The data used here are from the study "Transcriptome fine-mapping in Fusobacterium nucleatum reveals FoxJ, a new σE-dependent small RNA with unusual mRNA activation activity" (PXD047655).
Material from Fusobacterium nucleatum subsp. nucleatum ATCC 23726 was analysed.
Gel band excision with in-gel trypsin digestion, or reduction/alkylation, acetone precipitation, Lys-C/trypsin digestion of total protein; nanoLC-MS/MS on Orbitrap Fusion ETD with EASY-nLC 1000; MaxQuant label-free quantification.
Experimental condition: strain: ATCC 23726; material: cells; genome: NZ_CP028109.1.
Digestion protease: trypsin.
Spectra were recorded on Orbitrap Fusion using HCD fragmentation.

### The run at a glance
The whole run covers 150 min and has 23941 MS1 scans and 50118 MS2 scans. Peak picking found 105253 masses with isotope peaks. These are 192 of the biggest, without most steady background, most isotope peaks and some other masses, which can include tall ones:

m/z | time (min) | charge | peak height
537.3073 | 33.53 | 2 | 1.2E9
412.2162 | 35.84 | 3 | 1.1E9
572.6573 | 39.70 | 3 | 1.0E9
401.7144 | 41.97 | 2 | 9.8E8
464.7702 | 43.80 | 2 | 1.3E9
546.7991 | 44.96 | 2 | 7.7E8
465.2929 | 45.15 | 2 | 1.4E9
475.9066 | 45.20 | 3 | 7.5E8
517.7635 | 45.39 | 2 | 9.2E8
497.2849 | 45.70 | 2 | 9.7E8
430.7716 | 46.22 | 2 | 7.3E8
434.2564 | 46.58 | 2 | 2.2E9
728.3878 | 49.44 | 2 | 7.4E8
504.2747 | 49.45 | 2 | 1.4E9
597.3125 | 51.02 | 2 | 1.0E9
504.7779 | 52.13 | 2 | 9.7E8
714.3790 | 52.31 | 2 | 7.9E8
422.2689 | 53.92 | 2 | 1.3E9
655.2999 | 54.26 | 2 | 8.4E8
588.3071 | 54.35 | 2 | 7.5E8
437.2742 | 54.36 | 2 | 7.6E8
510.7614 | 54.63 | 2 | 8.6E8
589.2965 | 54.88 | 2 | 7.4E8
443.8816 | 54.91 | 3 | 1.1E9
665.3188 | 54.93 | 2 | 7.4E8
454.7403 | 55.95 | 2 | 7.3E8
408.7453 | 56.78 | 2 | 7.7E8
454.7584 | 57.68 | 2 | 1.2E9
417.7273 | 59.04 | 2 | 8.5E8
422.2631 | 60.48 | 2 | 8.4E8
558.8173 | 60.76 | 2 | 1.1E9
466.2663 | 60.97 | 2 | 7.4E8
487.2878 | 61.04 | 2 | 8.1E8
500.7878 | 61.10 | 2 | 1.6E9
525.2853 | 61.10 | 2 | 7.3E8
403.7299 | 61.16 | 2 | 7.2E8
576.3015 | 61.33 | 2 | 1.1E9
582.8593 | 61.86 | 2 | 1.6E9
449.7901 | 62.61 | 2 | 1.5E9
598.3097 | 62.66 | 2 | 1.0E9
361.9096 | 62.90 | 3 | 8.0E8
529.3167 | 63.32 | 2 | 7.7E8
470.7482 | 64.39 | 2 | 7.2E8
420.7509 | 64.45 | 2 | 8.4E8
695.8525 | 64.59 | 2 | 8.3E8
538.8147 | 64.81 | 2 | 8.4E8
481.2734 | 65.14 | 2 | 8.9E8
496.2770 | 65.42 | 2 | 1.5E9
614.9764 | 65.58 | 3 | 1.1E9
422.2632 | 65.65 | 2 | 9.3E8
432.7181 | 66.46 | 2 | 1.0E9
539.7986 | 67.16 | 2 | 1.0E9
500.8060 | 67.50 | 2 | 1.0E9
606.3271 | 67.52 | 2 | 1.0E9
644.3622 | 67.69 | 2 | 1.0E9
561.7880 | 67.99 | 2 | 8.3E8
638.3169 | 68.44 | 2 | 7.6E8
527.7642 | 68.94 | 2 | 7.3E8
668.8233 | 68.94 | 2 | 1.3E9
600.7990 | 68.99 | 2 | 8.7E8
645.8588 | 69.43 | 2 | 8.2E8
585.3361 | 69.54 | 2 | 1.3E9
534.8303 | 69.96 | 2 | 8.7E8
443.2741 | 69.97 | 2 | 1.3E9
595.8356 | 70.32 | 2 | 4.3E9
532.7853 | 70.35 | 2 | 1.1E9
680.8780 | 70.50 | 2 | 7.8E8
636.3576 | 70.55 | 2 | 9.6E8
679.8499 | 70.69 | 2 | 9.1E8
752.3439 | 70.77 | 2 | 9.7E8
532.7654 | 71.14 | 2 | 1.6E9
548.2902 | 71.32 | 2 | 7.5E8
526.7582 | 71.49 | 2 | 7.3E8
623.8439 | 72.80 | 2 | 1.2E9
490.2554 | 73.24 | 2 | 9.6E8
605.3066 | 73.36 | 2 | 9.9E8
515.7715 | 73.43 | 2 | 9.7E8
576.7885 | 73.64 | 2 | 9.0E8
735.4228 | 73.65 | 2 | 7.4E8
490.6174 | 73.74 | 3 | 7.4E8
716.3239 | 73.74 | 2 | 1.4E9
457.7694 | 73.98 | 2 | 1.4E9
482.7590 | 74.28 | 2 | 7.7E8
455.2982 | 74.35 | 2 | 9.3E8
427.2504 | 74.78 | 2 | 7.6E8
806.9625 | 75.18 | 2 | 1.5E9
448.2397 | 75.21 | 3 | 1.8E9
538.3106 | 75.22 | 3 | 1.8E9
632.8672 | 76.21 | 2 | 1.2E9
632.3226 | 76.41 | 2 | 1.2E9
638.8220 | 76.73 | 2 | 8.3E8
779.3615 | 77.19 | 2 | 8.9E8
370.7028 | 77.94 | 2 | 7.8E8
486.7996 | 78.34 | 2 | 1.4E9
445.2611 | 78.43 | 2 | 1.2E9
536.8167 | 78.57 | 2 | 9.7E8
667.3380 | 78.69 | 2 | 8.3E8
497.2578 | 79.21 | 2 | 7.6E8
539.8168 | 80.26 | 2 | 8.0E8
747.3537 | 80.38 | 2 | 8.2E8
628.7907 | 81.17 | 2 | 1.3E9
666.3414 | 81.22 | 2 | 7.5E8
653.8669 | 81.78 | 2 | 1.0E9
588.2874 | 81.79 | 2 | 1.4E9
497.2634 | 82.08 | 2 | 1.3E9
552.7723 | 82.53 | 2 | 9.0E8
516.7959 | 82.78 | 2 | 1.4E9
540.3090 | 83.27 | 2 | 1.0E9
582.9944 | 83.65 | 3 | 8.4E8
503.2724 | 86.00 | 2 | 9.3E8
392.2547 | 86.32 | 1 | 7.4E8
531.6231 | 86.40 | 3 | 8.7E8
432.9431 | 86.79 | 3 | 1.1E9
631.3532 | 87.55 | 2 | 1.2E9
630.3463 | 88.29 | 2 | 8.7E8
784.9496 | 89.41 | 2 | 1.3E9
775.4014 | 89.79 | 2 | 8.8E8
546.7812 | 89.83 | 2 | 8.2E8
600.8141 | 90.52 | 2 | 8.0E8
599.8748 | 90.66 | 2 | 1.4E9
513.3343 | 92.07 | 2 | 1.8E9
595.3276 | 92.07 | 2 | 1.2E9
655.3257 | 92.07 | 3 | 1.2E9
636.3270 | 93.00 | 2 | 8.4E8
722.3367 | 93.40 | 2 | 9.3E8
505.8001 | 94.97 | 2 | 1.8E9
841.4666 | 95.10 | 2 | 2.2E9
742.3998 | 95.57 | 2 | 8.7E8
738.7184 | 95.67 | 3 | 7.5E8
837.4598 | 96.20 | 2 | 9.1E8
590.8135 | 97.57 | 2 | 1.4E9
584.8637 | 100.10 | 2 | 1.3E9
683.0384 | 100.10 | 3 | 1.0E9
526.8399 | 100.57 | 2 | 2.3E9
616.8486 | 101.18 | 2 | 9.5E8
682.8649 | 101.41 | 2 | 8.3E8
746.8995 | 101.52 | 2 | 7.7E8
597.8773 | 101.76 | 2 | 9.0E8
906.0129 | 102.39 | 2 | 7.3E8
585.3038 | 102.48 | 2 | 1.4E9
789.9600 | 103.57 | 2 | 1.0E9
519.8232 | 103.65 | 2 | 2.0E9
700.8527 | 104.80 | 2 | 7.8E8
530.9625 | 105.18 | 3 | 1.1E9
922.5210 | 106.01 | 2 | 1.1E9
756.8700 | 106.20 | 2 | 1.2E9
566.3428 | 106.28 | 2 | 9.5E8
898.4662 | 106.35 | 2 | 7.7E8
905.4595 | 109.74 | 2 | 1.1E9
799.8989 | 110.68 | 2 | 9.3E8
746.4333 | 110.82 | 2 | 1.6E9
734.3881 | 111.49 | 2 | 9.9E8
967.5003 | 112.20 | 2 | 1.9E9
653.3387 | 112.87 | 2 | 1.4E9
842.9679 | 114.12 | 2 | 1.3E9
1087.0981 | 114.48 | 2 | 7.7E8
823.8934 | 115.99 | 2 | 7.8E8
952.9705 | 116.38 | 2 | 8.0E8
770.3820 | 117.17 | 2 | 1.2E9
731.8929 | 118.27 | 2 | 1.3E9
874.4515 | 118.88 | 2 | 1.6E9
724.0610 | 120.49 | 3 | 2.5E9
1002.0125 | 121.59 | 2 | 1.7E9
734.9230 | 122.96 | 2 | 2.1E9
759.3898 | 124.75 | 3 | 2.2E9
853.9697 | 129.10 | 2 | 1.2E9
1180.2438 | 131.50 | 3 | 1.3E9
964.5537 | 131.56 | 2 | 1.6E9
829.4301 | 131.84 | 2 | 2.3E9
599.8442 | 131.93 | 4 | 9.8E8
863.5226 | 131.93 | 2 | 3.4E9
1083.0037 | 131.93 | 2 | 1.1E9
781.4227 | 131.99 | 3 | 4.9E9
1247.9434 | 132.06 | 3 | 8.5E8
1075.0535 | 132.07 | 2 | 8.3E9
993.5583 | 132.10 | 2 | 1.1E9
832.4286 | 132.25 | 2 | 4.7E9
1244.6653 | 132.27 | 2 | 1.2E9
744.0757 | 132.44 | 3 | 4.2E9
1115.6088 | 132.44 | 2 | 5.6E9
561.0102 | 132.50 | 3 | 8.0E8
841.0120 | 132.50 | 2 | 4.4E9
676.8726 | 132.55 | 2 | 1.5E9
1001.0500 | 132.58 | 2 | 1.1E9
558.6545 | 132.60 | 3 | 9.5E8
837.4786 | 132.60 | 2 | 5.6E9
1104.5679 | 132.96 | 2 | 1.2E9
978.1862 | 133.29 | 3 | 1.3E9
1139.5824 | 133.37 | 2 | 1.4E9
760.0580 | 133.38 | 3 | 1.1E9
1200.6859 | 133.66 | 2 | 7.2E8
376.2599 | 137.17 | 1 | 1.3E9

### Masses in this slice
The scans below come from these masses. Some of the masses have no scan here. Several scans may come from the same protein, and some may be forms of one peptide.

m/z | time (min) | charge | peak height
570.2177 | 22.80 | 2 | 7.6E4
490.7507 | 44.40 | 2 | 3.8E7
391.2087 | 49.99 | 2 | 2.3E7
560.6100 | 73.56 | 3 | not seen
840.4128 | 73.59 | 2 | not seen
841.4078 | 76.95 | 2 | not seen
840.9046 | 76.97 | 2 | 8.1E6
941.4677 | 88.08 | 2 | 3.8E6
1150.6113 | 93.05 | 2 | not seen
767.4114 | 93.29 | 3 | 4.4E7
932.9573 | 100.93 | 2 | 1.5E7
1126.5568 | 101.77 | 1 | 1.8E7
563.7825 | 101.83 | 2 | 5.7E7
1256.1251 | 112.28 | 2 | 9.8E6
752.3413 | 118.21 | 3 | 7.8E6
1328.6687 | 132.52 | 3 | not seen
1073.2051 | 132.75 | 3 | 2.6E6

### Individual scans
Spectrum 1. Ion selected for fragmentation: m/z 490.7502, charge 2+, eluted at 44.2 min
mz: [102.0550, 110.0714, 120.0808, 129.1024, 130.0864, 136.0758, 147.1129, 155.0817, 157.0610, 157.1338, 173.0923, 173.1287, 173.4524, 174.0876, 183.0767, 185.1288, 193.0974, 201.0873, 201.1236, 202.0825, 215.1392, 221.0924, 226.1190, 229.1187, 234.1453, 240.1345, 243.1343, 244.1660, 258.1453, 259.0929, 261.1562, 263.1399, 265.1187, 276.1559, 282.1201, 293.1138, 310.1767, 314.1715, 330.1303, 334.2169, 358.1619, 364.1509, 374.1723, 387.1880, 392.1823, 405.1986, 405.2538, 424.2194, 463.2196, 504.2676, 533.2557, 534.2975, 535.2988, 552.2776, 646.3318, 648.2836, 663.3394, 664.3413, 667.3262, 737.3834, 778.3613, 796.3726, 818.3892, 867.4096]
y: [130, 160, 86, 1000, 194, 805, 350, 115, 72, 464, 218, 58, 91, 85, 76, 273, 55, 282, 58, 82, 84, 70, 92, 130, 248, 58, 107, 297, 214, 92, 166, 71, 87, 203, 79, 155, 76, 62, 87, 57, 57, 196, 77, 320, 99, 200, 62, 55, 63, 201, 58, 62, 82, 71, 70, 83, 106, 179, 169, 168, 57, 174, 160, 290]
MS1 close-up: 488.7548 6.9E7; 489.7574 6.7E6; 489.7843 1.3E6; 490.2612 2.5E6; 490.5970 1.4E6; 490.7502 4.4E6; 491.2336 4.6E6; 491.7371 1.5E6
Fragment matches:
* 102.0550 = immonium E
* 129.1024 = y1-H2O
* 130.0864 = y1-NH3
* 136.0758 = immonium Y
* 147.1129 = y1
* 157.1338 = a2
* 185.1288 = b2
* 258.1453 = y2-H2O
* 276.1559 = y2
* 314.1715 = b3
* 358.1619 = internal VEE
* 364.1509 = internal AEY
* 374.1723 = internal EYV-H2O
* 387.1880 = y3-H2O
* 392.1823 = internal EYV
* 405.1986 = y3
* 463.2196 = internal AEYV
* 504.2676 = y4
* 667.3262 = y5
* 778.3613 = y6-H2O
* 796.3726 = y6
* 867.4096 = y7
Proposed peptide: IAEYVEEK, probability 99%

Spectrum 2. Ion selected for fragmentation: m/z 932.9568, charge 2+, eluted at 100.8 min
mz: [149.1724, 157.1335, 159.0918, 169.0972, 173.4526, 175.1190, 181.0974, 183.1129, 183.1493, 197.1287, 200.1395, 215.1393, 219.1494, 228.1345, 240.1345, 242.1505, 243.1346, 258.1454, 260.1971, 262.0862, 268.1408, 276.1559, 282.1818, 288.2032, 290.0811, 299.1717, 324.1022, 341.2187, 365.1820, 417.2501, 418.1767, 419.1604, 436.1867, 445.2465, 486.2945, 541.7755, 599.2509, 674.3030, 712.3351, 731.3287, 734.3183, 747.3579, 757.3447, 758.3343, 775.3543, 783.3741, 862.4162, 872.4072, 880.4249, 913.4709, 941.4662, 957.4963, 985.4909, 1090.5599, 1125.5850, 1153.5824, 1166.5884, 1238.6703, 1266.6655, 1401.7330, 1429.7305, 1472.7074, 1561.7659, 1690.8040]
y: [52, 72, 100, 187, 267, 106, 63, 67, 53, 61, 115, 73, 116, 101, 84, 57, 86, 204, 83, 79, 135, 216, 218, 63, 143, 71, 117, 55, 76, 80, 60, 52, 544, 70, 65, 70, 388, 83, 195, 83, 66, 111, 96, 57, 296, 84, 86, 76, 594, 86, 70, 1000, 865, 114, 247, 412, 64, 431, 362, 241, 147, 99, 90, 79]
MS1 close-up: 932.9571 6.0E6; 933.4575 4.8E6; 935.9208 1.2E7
Fragment matches:
* 159.0918 = immonium W
* 169.0972 = internal PA
* 258.1454 = y2-H2O
* 262.0862 = internal C[Carbamidomethyl]E-CO
* 268.1408 = b2
* 276.1559 = y2
* 282.1818 = internal IPA
* 290.0811 = internal C[Carbamidomethyl]E
* 324.1022 = internal YC[Carbamidomethyl]
* 418.1767 = y3-H2O
* 419.1604 = y3-NH3
* 436.1867 = y3
* 445.2465 = internal PALY
* 541.7755 = b9^2
* 599.2509 = y4
* 674.3030 = b5
* 712.3351 = y5
* 734.3183 = internal PALYC[Carbamidomethyl]E
* 747.3579 = a6
* 757.3447 = b6-H2O
* 758.3343 = b6-NH3
* 775.3543 = b6
* 783.3741 = y6
* 862.4162 = y7-H2O
* 872.4072 = b7
* 880.4249 = y7
* 957.4963 = a8
* 985.4909 = b8
* 1090.5599 = y9
* 1125.5850 = a10
* 1153.5824 = b10
* 1238.6703 = a11
* 1266.6655 = b11
* 1401.7330 = a12
* 1429.7305 = b12
Proposed peptide: [Gln->pyro-Glu]-QRYWGTPIPALYC[Carbamidomethyl]EK, probability 99%

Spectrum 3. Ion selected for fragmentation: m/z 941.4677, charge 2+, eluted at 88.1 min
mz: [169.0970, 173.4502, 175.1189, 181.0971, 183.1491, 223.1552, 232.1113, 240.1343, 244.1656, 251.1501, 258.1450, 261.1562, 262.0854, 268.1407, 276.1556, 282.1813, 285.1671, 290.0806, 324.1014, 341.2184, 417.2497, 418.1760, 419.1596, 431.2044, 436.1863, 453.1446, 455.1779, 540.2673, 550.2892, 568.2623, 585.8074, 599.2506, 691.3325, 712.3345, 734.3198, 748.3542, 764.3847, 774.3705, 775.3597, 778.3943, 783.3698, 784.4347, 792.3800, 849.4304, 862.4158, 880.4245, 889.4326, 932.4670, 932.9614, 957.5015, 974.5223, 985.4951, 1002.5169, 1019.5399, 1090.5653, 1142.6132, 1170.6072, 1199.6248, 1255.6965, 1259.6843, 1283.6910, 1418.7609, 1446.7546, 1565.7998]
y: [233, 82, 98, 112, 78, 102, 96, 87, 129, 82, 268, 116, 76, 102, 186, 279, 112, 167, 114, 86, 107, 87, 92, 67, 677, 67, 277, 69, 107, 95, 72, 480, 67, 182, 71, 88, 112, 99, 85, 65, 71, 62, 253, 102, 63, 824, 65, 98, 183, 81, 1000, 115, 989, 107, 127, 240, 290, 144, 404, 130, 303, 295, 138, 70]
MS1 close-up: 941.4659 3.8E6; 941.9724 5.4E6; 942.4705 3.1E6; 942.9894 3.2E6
Relative to scan 2, this peptide measures about 17.02 Da heavier. The peaks in common include scan 2's y2, y3, y4, y5, y6, y7 and y9. Shifted by that mass: that scan's b2 to 285.1671, b5 to 691.3325, b6 to 792.3800, b7 to 889.4326, b8 to 1002.5169.
Fragment matches:
* 169.0970 = internal PA
* 258.1450 = y2-H2O
* 262.0854 = internal C[Carbamidomethyl]E-CO
* 268.1407 = b2-NH3
* 276.1556 = y2
* 282.1813 = internal IPA
* 285.1671 = b2
* 290.0806 = internal C[Carbamidomethyl]E
* 324.1014 = internal YC[Carbamidomethyl]
* 418.1760 = y3-H2O
* 419.1596 = y3-NH3
* 431.2044 = b3-NH3
* 436.1863 = y3
* 453.1446 = internal YC[Carbamidomethyl]E
* 550.2892 = b9^2
* 585.8074 = b10^2
* 599.2506 = y4
* 691.3325 = b5
* 712.3345 = y5
* 734.3198 = internal PALYC[Carbamidomethyl]E
* 764.3847 = a6
* 774.3705 = b6-H2O
* 775.3597 = b6-NH3
* 783.3698 = y6
* 792.3800 = b6
* 862.4158 = y7-H2O
* 880.4245 = y7
* 889.4326 = b7
* 932.4670 = precursor-H2O^2
* 932.9614 = precursor-NH3^2
* 974.5223 = a8
* 985.4951 = b8-NH3
* 1002.5169 = b8
* 1090.5653 = y9
* 1142.6132 = a10
* 1170.6072 = b10
* 1255.6965 = a11
* 1283.6910 = b11
* 1418.7609 = a12
* 1446.7546 = b12
Proposed peptide: QRYWGTPIPALYC[Carbamidomethyl]EK, probability 99%

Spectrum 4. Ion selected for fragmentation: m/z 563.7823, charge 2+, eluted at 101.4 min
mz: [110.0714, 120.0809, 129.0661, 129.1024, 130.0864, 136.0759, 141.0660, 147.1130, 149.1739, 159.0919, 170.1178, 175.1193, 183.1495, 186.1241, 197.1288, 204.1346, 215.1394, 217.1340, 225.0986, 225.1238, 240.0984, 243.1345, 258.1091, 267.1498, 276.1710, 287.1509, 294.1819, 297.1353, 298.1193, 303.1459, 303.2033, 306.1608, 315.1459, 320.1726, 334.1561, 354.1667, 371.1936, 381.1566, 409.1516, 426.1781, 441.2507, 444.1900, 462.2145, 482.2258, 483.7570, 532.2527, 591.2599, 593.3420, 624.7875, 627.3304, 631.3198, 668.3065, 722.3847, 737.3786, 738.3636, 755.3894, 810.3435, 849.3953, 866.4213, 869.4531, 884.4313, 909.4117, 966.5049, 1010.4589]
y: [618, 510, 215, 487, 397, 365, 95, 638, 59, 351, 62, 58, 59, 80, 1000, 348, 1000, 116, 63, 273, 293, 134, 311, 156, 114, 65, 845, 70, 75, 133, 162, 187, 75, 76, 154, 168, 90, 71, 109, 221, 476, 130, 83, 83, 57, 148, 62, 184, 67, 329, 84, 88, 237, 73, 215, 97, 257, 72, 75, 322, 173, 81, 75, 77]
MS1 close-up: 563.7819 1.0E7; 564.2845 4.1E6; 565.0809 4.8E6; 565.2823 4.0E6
Fragment matches:
* 120.0809 = immonium F
* 129.1024 = y1-H2O
* 130.0864 = y1-NH3
* 147.1130 = y1
* 159.0919 = immonium W
* 215.1394 = a2
* 225.1238 = b2-H2O
* 240.0984 = internal EQ-H2O
* 243.1345 = b2
* 258.1091 = internal EQ
* 276.1710 = y2-H2O
* 287.1509 = internal QW-CO
* 294.1819 = y2
* 306.1608 = internal WF-CO
* 315.1459 = internal QW
* 334.1561 = internal WF
* 354.1667 = b3-H2O
* 371.1936 = internal LEQ
* 426.1781 = internal EQW-H2O
* 441.2507 = y3
* 444.1900 = internal EQW
* 462.2145 = internal QWF
* 482.2258 = b4-H2O
* 591.2599 = internal EQWF
* 627.3304 = y4
* 668.3065 = b5-H2O
* 738.3636 = y5-NH3
* 755.3894 = y5
* 866.4213 = y6-H2O
* 884.4313 = y6
Proposed peptide: ELEQWFFK, probability 99%

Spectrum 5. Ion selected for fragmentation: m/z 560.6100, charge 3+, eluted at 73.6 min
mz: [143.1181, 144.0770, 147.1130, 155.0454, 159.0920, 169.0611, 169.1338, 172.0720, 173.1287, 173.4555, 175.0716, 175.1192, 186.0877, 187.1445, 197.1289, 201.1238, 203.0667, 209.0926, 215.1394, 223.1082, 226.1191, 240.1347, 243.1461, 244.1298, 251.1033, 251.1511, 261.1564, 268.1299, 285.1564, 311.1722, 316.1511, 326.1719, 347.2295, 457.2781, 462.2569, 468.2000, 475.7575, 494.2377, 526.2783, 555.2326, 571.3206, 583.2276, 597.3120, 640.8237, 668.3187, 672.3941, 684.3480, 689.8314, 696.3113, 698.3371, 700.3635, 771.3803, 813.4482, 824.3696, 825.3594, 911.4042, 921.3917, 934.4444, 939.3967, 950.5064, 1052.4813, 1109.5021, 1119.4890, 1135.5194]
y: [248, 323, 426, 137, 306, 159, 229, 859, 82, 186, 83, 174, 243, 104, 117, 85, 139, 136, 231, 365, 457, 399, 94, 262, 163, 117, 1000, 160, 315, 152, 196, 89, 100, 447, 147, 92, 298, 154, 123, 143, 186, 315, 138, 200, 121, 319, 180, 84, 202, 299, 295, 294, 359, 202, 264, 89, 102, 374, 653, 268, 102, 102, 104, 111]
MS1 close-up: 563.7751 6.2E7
Fragment matches:
* 144.0770 = a2
* 147.1130 = y1
* 155.0454 = b2-NH3
* 159.0920 = immonium W
* 169.1338 = internal PV-CO
* 172.0720 = b2
* 175.0716 = internal DS-CO
* 197.1289 = internal PV
* 203.0667 = internal DS
* 243.1461 = y2-H2O
* 244.1298 = y2-NH3
* 251.1511 = internal HI
* 261.1564 = y2
* 268.1299 = b3-NH3
* 285.1564 = b3
* 311.1722 = internal NPV
* 316.1511 = internal IDS
* 457.2781 = y4
* 468.2000 = internal SGWH
* 475.7575 = y8^2
* 494.2377 = internal HIEN
* 571.3206 = y5
* 597.3120 = y10^2
* 640.8237 = y11^2
* 698.3371 = y12^2
* 700.3635 = y6
* 813.4482 = y7
* 950.5064 = y8
* 1109.5021 = b10
Proposed peptide: NGIDSGWHIENPVNK, probability 99%
Further peaks fit a co-eluting peptide: GQYSSAFGFR, charge 2, m/z 560.26; its peaks: y1 175.1192, b2 186.0877, y4 526.2783, y6 684.3480, y7 771.3803, y8 934.4444

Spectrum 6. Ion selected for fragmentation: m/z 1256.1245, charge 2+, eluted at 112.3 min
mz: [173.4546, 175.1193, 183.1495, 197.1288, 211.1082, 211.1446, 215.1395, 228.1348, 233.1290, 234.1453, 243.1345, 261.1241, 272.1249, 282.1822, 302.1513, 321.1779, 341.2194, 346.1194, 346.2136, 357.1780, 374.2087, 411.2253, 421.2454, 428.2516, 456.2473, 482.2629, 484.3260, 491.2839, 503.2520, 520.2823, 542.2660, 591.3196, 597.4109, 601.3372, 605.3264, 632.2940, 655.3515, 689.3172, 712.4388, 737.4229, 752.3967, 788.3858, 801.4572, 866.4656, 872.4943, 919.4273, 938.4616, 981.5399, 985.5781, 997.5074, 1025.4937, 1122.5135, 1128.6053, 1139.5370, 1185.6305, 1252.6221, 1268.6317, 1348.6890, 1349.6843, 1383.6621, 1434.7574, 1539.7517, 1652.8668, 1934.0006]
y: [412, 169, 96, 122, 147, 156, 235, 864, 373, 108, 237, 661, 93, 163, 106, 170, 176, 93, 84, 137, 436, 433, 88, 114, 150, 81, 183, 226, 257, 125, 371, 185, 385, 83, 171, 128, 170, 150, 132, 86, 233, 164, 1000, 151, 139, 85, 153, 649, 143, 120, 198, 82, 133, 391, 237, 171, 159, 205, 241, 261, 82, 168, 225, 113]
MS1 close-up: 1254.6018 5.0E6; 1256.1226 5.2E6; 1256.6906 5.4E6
Fragment matches:
* 211.1082 = b2-NH3
* 228.1348 = b2
* 234.1453 = y2
* 321.1779 = y3
* 341.2194 = b3
* 374.2087 = internal LPY
* 421.2454 = b4-NH3
* 491.2839 = y5
* 503.2520 = internal PYIE
* 601.3372 = b5
* 605.3264 = y6
* 632.2940 = internal PYIEE
* 689.3172 = internal PYIEEG
* 752.3967 = y7
* 938.4616 = y9
* 1025.4937 = y10
* 1122.5135 = y11-NH3
* 1128.6053 = b10
* 1139.5370 = y11
* 1252.6221 = y12
* 1383.6621 = y13
* 1539.7517 = y15
Proposed peptide: VQLPYIEEGVMINSGEFNGLSSK, probability 99%

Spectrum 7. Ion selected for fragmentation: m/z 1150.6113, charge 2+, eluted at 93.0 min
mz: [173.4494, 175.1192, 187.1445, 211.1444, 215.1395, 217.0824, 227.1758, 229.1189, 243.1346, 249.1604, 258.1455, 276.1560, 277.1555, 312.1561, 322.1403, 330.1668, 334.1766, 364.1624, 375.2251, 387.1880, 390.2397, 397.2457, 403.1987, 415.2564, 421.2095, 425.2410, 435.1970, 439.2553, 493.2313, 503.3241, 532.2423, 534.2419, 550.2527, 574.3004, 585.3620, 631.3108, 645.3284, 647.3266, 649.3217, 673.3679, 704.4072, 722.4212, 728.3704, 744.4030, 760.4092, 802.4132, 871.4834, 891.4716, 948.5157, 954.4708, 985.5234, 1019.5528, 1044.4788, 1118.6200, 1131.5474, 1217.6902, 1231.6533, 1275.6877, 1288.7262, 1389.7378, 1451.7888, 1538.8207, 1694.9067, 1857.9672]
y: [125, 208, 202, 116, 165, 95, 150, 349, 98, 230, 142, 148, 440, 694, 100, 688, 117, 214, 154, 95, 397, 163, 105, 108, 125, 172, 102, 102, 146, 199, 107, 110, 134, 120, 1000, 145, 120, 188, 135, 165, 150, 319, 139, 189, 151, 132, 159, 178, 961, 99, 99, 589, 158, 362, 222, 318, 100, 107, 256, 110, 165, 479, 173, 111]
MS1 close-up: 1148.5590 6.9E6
Fragment matches:
* 187.1445 = internal TI-CO
* 211.1444 = internal PI
* 215.1395 = internal TI
* 217.0824 = internal DT
* 229.1189 = b2
* 249.1604 = internal IY-CO
* 258.1455 = y2-H2O
* 276.1560 = y2
* 277.1555 = internal IY
* 312.1561 = b3-H2O
* 322.1403 = internal SYA
* 330.1668 = b3
* 334.1766 = internal IYG
* 364.1624 = internal PEH
* 375.2251 = y3
* 421.2095 = internal VSYA
* 425.2410 = b4-H2O
* 435.1970 = internal APEH
* 439.2553 = internal PIVE
* 493.2313 = internal DTIY
* 574.3004 = internal PEHPI
* 585.3620 = y5
* 645.3284 = b6-H2O
* 673.3679 = internal PEHPIV
* 704.4072 = y6-H2O
* 722.4212 = y6
* 948.5157 = y8
* 1019.5528 = y9
* 1118.6200 = y10
* 1217.6902 = y11
* 1288.7262 = y12
* 1451.7888 = y13
* 1538.8207 = y14
* 1694.9067 = y16
* 1857.9672 = y17
Proposed peptide: IDTIYGVSYAVVAPEHPIVEK, probability 99%

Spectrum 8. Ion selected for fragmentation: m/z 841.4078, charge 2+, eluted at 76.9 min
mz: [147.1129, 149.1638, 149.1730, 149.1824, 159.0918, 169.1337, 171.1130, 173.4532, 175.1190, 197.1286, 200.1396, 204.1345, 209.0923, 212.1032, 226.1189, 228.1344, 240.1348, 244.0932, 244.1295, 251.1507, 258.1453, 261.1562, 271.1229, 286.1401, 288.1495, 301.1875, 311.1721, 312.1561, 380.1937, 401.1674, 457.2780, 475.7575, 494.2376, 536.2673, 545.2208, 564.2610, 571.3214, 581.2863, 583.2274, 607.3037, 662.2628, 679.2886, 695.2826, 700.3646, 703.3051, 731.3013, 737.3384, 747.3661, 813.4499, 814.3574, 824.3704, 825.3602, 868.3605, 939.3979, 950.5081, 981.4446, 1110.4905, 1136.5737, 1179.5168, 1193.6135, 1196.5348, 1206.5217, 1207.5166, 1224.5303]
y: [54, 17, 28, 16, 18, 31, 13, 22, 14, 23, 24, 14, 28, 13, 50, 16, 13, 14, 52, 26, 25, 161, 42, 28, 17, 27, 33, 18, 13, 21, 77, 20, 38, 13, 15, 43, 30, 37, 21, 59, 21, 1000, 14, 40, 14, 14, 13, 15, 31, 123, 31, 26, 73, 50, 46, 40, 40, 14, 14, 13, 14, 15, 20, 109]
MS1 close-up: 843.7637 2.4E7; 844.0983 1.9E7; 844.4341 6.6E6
Fragment matches:
* 147.1129 = y1
* 159.0918 = immonium W
* 244.1295 = y2-NH3
* 258.1453 = a3
* 261.1562 = y2
* 286.1401 = b3
* 311.1721 = internal NPV
* 380.1937 = internal HIE
* 401.1674 = b4
* 457.2780 = y4
* 475.7575 = y8^2
* 494.2376 = internal HIEN
* 545.2208 = b6
* 571.3214 = y5
* 700.3646 = y6
* 703.3051 = a7
* 731.3013 = b7
* 813.4499 = y7
* 868.3605 = b8
* 950.5081 = y8
* 981.4446 = b9
* 1110.4905 = b10
* 1193.6135 = y10
* 1196.5348 = a11
* 1206.5217 = b11-H2O
* 1207.5166 = b11-H2O 13C
* 1224.5303 = b11
Proposed peptide: N[Deamidated]GIDSGWHIENPVNK selected as M+1, probability 90%

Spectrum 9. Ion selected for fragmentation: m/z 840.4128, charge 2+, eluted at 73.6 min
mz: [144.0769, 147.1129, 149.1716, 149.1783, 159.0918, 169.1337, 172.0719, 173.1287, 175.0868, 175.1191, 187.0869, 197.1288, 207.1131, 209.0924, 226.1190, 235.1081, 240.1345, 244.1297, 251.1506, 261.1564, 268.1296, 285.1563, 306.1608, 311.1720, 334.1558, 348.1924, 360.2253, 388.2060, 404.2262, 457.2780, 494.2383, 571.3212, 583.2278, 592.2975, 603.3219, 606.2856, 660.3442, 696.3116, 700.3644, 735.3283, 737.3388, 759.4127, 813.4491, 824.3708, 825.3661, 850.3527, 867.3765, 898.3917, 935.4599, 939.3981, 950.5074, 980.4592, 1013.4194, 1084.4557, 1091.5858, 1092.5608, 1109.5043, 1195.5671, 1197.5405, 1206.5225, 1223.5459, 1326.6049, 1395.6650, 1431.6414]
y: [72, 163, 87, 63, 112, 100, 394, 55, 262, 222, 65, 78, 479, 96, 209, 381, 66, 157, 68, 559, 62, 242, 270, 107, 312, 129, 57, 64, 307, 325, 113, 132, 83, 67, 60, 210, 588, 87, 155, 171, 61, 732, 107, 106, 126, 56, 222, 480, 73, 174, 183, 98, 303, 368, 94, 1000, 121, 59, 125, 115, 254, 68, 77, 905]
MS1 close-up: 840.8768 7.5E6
Same neutral mass as scan 5, in a different charge state and at about the same time. Shared peaks include scan 5's b10, y1, y2, y4, y5, y6, y7 and y8.
Fragment matches:
* 144.0769 = a2
* 147.1129 = y1
* 159.0918 = immonium W
* 172.0719 = b2
* 244.1297 = y2-NH3
* 261.1564 = y2
* 268.1296 = b3-NH3
* 285.1563 = b3
* 311.1720 = internal NPV
* 360.2253 = y3
* 457.2780 = y4
* 494.2383 = internal HIEN
* 571.3212 = y5
* 700.3644 = y6
* 813.4491 = y7
* 850.3527 = b8-NH3
* 867.3765 = b8
* 950.5074 = y8
* 980.4592 = b9
* 1109.5043 = b10
* 1206.5225 = b11-NH3
* 1223.5459 = b11
* 1395.6650 = y12
Proposed peptide: NGIDSGWHIENPVNK, probability 99%

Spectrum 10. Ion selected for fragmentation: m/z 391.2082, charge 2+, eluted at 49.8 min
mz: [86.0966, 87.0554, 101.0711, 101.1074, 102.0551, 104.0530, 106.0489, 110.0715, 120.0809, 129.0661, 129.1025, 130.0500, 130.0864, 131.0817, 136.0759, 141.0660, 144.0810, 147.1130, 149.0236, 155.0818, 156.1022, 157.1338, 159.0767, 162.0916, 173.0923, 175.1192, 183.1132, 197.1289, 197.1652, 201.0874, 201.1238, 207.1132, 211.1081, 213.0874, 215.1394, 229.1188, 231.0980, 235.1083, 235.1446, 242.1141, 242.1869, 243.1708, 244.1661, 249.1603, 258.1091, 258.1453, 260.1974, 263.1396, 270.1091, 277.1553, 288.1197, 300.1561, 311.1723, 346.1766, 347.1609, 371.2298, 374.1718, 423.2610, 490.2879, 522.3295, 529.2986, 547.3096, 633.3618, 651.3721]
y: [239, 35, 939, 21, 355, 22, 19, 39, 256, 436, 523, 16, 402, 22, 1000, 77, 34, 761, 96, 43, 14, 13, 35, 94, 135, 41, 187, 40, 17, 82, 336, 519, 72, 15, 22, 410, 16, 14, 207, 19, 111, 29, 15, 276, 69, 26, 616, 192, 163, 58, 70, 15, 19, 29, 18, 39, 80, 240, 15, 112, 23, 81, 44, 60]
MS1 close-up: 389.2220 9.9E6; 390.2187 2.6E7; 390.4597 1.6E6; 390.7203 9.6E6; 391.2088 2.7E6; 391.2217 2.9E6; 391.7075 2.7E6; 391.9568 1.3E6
Fragment matches:
* 86.0966 = immonium L/I
* 101.1074 = immonium K
* 102.0551 = immonium E
* 120.0809 = immonium F
* 129.1025 = y1-H2O
* 130.0864 = y1-NH3
* 147.1130 = y1
* 207.1132 = a2
* 235.1083 = b2
* 242.1869 = y2-H2O
* 243.1708 = y2-NH3
* 260.1974 = y2
* 270.1091 = internal GTE-H2O
* 288.1197 = internal GTE
* 371.2298 = y3-H2O
* 490.2879 = y4
* 529.2986 = y5-H2O
* 547.3096 = y5
Proposed peptide: SFGTELK, probability 95%
Further peaks fit a co-eluting peptide: GAEVYLK, charge 2, m/z 390.22; its peaks: b2 129.0661, b3 258.1091, y3 423.2610, y4 522.3295, y5 651.3721

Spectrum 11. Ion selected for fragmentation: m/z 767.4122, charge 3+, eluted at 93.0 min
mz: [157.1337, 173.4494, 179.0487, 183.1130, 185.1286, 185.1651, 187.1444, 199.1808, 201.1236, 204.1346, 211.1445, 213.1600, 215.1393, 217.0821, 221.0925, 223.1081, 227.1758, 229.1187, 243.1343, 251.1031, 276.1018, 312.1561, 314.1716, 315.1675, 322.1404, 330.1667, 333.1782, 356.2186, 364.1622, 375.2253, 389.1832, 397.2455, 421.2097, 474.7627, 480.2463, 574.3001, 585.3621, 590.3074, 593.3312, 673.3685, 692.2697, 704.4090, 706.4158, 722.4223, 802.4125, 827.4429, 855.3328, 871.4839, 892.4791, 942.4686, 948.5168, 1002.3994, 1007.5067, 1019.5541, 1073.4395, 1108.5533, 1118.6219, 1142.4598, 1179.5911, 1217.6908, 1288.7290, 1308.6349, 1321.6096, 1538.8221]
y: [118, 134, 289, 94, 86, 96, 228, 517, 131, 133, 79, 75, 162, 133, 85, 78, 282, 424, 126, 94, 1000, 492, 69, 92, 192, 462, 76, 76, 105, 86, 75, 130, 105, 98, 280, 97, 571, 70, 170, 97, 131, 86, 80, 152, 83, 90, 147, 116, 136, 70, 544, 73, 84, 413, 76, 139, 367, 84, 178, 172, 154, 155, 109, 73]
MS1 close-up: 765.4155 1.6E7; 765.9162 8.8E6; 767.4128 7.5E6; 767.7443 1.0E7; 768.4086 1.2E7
Same neutral mass as scan 7, at another charge and at about the same time. Recurring here: scan 7's y5, y6, y8, y9, y10, y11, y12 and y14.
Fragment matches:
* 201.1236 = a2
* 229.1187 = b2
* 312.1561 = b3-H2O
* 322.1404 = internal SYA
* 330.1667 = b3
* 364.1622 = internal PEH
* 375.2253 = y3
* 421.2097 = internal VSYA
* 474.7627 = y8^2
* 574.3001 = internal PEHPI
* 585.3621 = y5
* 673.3685 = internal PEHPIV
* 704.4090 = y6-H2O
* 722.4223 = y6
* 948.5168 = y8
* 1019.5541 = y9
* 1118.6219 = y10
* 1217.6908 = y11
* 1288.7290 = y12
* 1538.8221 = y14
Proposed peptide: IDTIYGVSYAVVAPEHPIVEK, probability 99%
Further peaks fit a co-eluting peptide: LLEATDGEIIFEGK, charge 2, m/z 767.90; its peaks: y2 204.1346, b2 227.1758, y3 333.1782, b3 356.2186, y4 480.2463, y5 593.3312, y6 706.4158, y8 892.4791, y9 1007.5067, y10 1108.5533, y11 1179.5911, y12 1308.6349

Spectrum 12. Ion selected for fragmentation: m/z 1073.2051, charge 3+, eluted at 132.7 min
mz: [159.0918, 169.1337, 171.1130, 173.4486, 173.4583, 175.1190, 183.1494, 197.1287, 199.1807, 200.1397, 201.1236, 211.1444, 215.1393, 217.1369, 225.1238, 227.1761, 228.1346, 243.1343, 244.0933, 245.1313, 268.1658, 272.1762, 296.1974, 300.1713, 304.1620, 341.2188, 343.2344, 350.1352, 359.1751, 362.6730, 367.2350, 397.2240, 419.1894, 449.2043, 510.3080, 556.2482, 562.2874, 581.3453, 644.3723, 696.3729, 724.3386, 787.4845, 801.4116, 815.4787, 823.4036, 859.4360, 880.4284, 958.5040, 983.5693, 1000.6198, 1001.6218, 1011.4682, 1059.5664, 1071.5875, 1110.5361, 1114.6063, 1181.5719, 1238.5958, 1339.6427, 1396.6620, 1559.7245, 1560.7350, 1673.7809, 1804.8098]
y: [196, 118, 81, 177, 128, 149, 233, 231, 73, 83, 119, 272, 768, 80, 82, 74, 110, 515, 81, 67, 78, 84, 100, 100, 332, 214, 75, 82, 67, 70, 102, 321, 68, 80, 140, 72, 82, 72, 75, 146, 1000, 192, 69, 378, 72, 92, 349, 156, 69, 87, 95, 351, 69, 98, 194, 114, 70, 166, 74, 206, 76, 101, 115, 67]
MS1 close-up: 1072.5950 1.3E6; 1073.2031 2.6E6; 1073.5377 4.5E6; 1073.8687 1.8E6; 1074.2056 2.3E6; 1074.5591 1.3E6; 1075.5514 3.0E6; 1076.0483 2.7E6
Fragment matches:
* 159.0918 = immonium W
* 169.1337 = internal VP-CO
* 171.1130 = internal AV
* 175.1190 = y1
* 183.1494 = internal PL-CO
* 197.1287 = internal VP
* 211.1444 = internal PL
* 215.1393 = a2
* 217.1369 = internal LM-CO
* 225.1238 = b2-H2O
* 228.1346 = internal GAV
* 243.1343 = b2
* 245.1313 = internal LM
* 268.1658 = internal VPA
* 272.1762 = internal LW-CO
* 300.1713 = internal LW
* 304.1620 = y2
* 350.1352 = internal ADY
* 359.1751 = internal LMN
* 362.6730 = y6^2
* 397.2240 = internal PLW
* 419.1894 = y3
* 449.2043 = internal ADYV
* 510.3080 = internal PLWI
* 556.2482 = y4
* 581.3453 = internal PLWIA
* 696.3729 = internal PLWIAD
* 724.3386 = y6
* 823.4036 = y7
* 880.4284 = y8
* 1011.4682 = y9
* 1110.5361 = y10
* 1181.5719 = y11
* 1238.5958 = y12
* 1339.6427 = y13
* 1396.6620 = y14
* 1559.7245 = y15
* 1560.7350 = y15 13C
* 1673.7809 = y16
* 1804.8098 = y17
Proposed peptide: EIVPLWIADYVLMNYGTGAVMGVPAHDER selected as M+1, probability 99%

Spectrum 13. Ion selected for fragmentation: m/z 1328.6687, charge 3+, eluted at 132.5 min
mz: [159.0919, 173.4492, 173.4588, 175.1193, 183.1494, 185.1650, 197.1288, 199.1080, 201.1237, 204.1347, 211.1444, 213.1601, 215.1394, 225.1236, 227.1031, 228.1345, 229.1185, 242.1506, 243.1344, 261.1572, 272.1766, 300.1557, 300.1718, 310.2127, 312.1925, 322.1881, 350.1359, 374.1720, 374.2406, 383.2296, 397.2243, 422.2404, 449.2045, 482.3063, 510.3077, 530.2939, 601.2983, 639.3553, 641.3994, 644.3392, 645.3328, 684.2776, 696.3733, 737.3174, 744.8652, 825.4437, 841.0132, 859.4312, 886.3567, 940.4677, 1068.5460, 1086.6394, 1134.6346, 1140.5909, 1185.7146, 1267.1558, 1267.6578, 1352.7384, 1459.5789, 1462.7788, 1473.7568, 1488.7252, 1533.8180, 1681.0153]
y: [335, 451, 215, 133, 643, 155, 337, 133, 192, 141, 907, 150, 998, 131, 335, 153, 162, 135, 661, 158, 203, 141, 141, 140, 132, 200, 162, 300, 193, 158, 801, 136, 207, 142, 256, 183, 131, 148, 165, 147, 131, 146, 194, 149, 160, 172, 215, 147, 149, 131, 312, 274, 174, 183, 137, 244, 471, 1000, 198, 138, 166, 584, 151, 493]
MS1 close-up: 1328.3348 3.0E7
Fragment matches:
* 159.0919 = immonium W
* 204.1347 = y2
* 215.1394 = a2
* 225.1236 = b2-H2O
* 228.1345 = internal GAV
* 243.1344 = b2
* 261.1572 = y5^2
* 300.1557 = internal IAD
* 310.2127 = internal IVP
* 350.1359 = internal ADY
* 397.2243 = internal PLW
* 422.2404 = y4
* 449.2045 = internal ADYV
* 510.3077 = internal PLWI
* 696.3733 = internal PLWIAD
* 744.8652 = y13^2
* 1068.5460 = y9
* 1488.7252 = y13
Proposed peptide: EIVPLWIADYVLMNYGTGAVMGVPAHDERDFVFAGK selected as M+3, probability 60%

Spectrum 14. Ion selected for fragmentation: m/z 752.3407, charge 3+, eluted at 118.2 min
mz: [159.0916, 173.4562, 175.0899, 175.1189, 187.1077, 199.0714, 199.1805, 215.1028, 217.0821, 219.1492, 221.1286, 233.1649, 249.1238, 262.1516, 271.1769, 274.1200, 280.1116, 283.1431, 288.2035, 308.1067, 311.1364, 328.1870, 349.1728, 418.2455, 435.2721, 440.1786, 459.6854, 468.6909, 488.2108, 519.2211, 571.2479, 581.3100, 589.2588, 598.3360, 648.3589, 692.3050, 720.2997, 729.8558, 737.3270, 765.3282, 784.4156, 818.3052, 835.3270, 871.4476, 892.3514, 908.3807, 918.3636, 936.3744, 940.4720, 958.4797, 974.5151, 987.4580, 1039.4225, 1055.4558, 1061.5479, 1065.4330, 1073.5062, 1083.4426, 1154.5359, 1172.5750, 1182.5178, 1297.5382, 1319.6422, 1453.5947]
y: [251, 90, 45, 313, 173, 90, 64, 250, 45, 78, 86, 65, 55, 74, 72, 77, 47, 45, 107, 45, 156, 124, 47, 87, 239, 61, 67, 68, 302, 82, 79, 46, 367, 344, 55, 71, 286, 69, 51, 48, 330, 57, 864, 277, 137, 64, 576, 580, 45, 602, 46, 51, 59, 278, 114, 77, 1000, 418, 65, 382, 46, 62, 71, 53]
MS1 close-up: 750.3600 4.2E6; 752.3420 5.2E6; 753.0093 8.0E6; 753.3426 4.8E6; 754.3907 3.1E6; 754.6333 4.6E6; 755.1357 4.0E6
Fragment matches:
* 159.0916 = immonium W
* 175.1189 = y1
* 187.1077 = internal VD-CO
* 199.0714 = internal DT-H2O
* 215.1028 = internal VD
* 217.0821 = internal DT
* 221.1286 = internal TF-CO
* 249.1238 = internal TF
* 271.1769 = y2-NH3
* 274.1200 = internal SW
* 288.2035 = y2
* 418.2455 = y3-NH3
* 435.2721 = y3
* 459.6854 = b8-H2O^2
* 468.6909 = b8^2
* 488.2108 = b4
* 571.2479 = b5-H2O
* 581.3100 = y4-NH3
* 589.2588 = b5
* 598.3360 = y4
* 692.3050 = a6
* 720.2997 = b6
* 784.4156 = y5
* 818.3052 = b7-NH3
* 835.3270 = b7
* 871.4476 = y6
* 908.3807 = a8
* 918.3636 = b8-H2O
* 936.3744 = b8
* 940.4720 = y7-H2O
* 958.4797 = y7
* 1065.4330 = b9-H2O
* 1073.5062 = y8
* 1083.4426 = b9
* 1172.5750 = y9
* 1182.5178 = b10
* 1297.5382 = b11
* 1319.6422 = y10
* 1453.5947 = b13-H2O
Proposed peptide: RDTDTMDTFVDSSWYFLR, probability 99%

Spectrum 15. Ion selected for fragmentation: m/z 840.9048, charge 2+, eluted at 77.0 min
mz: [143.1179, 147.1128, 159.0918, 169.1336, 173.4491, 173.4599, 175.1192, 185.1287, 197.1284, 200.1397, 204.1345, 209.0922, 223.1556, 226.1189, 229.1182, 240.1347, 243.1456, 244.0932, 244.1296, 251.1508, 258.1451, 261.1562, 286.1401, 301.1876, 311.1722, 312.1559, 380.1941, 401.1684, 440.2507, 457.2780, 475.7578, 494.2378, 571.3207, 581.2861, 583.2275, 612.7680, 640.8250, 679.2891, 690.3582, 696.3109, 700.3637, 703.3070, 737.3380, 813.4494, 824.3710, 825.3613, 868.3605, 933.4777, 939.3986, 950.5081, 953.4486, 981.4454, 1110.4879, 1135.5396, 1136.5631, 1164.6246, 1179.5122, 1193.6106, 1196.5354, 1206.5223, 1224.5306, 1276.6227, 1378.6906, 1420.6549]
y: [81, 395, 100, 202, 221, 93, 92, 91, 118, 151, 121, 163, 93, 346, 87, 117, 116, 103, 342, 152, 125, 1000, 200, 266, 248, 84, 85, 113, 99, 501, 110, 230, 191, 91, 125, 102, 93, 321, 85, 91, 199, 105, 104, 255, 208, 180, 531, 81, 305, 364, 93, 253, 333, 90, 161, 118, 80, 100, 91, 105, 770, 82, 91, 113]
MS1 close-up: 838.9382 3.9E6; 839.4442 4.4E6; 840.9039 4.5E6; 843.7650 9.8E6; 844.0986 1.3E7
Against scan 9, this peptide measures about 0.98 Da heavier. Recurring here: that scan's y1, y2, y4, y5, y6, y7 and y8. Moved by the same mass: scan 9's b3 to 286.1401, b8 to 868.3605, b9 to 981.4454, b10 to 1110.4879, b11 to 1224.5306.
Fragment matches:
* 147.1128 = y1
* 159.0918 = immonium W
* 169.1336 = internal PV-CO
* 197.1284 = internal PV
* 223.1556 = internal HI-CO
* 229.1182 = internal ID
* 243.1456 = y2-H2O
* 244.0932 = internal EN
* 244.1296 = y2-NH3
* 251.1508 = internal HI
* 258.1451 = a3
* 261.1562 = y2
* 286.1401 = b3
* 311.1722 = internal NPV
* 380.1941 = internal HIE
* 401.1684 = b4
* 440.2507 = y4-NH3
* 457.2780 = y4
* 475.7578 = y8^2
* 494.2378 = internal HIEN
* 571.3207 = y5
* 612.7680 = b11^2
* 640.8250 = y11^2
* 700.3637 = y6
* 813.4494 = y7
* 868.3605 = b8
* 933.4777 = y8-NH3
* 950.5081 = y8
* 953.4486 = a9
* 981.4454 = b9
* 1110.4879 = b10
* 1193.6106 = y10
* 1196.5354 = a11
* 1206.5223 = b11-H2O
* 1224.5306 = b11
* 1420.6549 = b13
Proposed peptide: N[Deamidated]GIDSGWHIENPVNK, probability 98%

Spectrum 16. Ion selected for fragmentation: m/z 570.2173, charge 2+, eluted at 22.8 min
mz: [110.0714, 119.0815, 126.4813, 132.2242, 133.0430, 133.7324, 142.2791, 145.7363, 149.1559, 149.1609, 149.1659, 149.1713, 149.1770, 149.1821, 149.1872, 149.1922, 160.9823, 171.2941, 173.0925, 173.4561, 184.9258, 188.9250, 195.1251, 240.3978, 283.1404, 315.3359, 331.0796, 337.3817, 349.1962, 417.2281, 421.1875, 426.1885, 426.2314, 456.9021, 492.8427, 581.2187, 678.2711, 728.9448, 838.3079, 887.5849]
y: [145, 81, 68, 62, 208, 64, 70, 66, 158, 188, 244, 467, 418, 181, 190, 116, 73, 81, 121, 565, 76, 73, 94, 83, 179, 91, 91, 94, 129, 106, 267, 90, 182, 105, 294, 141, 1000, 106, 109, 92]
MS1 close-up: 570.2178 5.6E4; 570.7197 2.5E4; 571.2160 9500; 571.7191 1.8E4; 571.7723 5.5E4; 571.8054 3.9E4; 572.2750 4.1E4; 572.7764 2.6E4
Fragment matches:
* 133.0430 = immonium C(cam)
* 173.0925 = a2
* 421.1875 = y4
* 581.2187 = y5
* 678.2711 = y6
* 838.3079 = y7
Proposed peptide: EATC[Carbamidomethyl]PC[Carbamidomethyl]C[Carbamidomethyl]GGK, probability 90%

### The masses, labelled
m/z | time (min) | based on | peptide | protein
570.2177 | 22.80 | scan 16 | EATC[Carbamidomethyl]PC[Carbamidomethyl]C[Carbamidomethyl]GGK | leuS
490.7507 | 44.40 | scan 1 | IAEYVEEK | leuS
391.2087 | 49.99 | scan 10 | SFGTELK | leuS
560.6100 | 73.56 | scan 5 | NGIDSGWHIENPVNK | leuS
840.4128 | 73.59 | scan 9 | NGIDSGWHIENPVNK | leuS
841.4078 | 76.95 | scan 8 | N[Deamidated]GIDSGWHIENPVNK selected as M+1 | leuS
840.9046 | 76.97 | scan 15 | N[Deamidated]GIDSGWHIENPVNK | leuS
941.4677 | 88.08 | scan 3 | QRYWGTPIPALYC[Carbamidomethyl]EK | leuS
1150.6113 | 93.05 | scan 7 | IDTIYGVSYAVVAPEHPIVEK | leuS
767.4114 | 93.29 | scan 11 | IDTIYGVSYAVVAPEHPIVEK | leuS
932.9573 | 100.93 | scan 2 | [Gln->pyro-Glu]-QRYWGTPIPALYC[Carbamidomethyl]EK | leuS
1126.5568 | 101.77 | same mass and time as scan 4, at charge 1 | ELEQWFFK | leuS
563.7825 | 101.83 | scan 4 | ELEQWFFK | leuS
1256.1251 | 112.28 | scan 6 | VQLPYIEEGVMINSGEFNGLSSK | leuS
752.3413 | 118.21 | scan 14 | RDTDTMDTFVDSSWYFLR | leuS
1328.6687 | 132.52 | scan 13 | EIVPLWIADYVLMNYGTGAVMGVPAHDERDFVFAGK selected as M+3 (uncertain) | leuS, if the peptide is right
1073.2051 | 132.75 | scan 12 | EIVPLWIADYVLMNYGTGAVMGVPAHDER selected as M+1 | leuS

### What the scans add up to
- Scans 1, 2, 3, 4, 5, 6, 7, 8, 9, 10, 11, 12, 14, 15 and 16: 10 peptides of Leucine--tRNA ligase (leuS, Q8RIQ3). These scans cover residues 188-195, 229-235, 252-272, 303-346, 371-393, 399-406, 425-439, 475-484 and 487-504 of its 859 residues. Scan 13 may belong here too.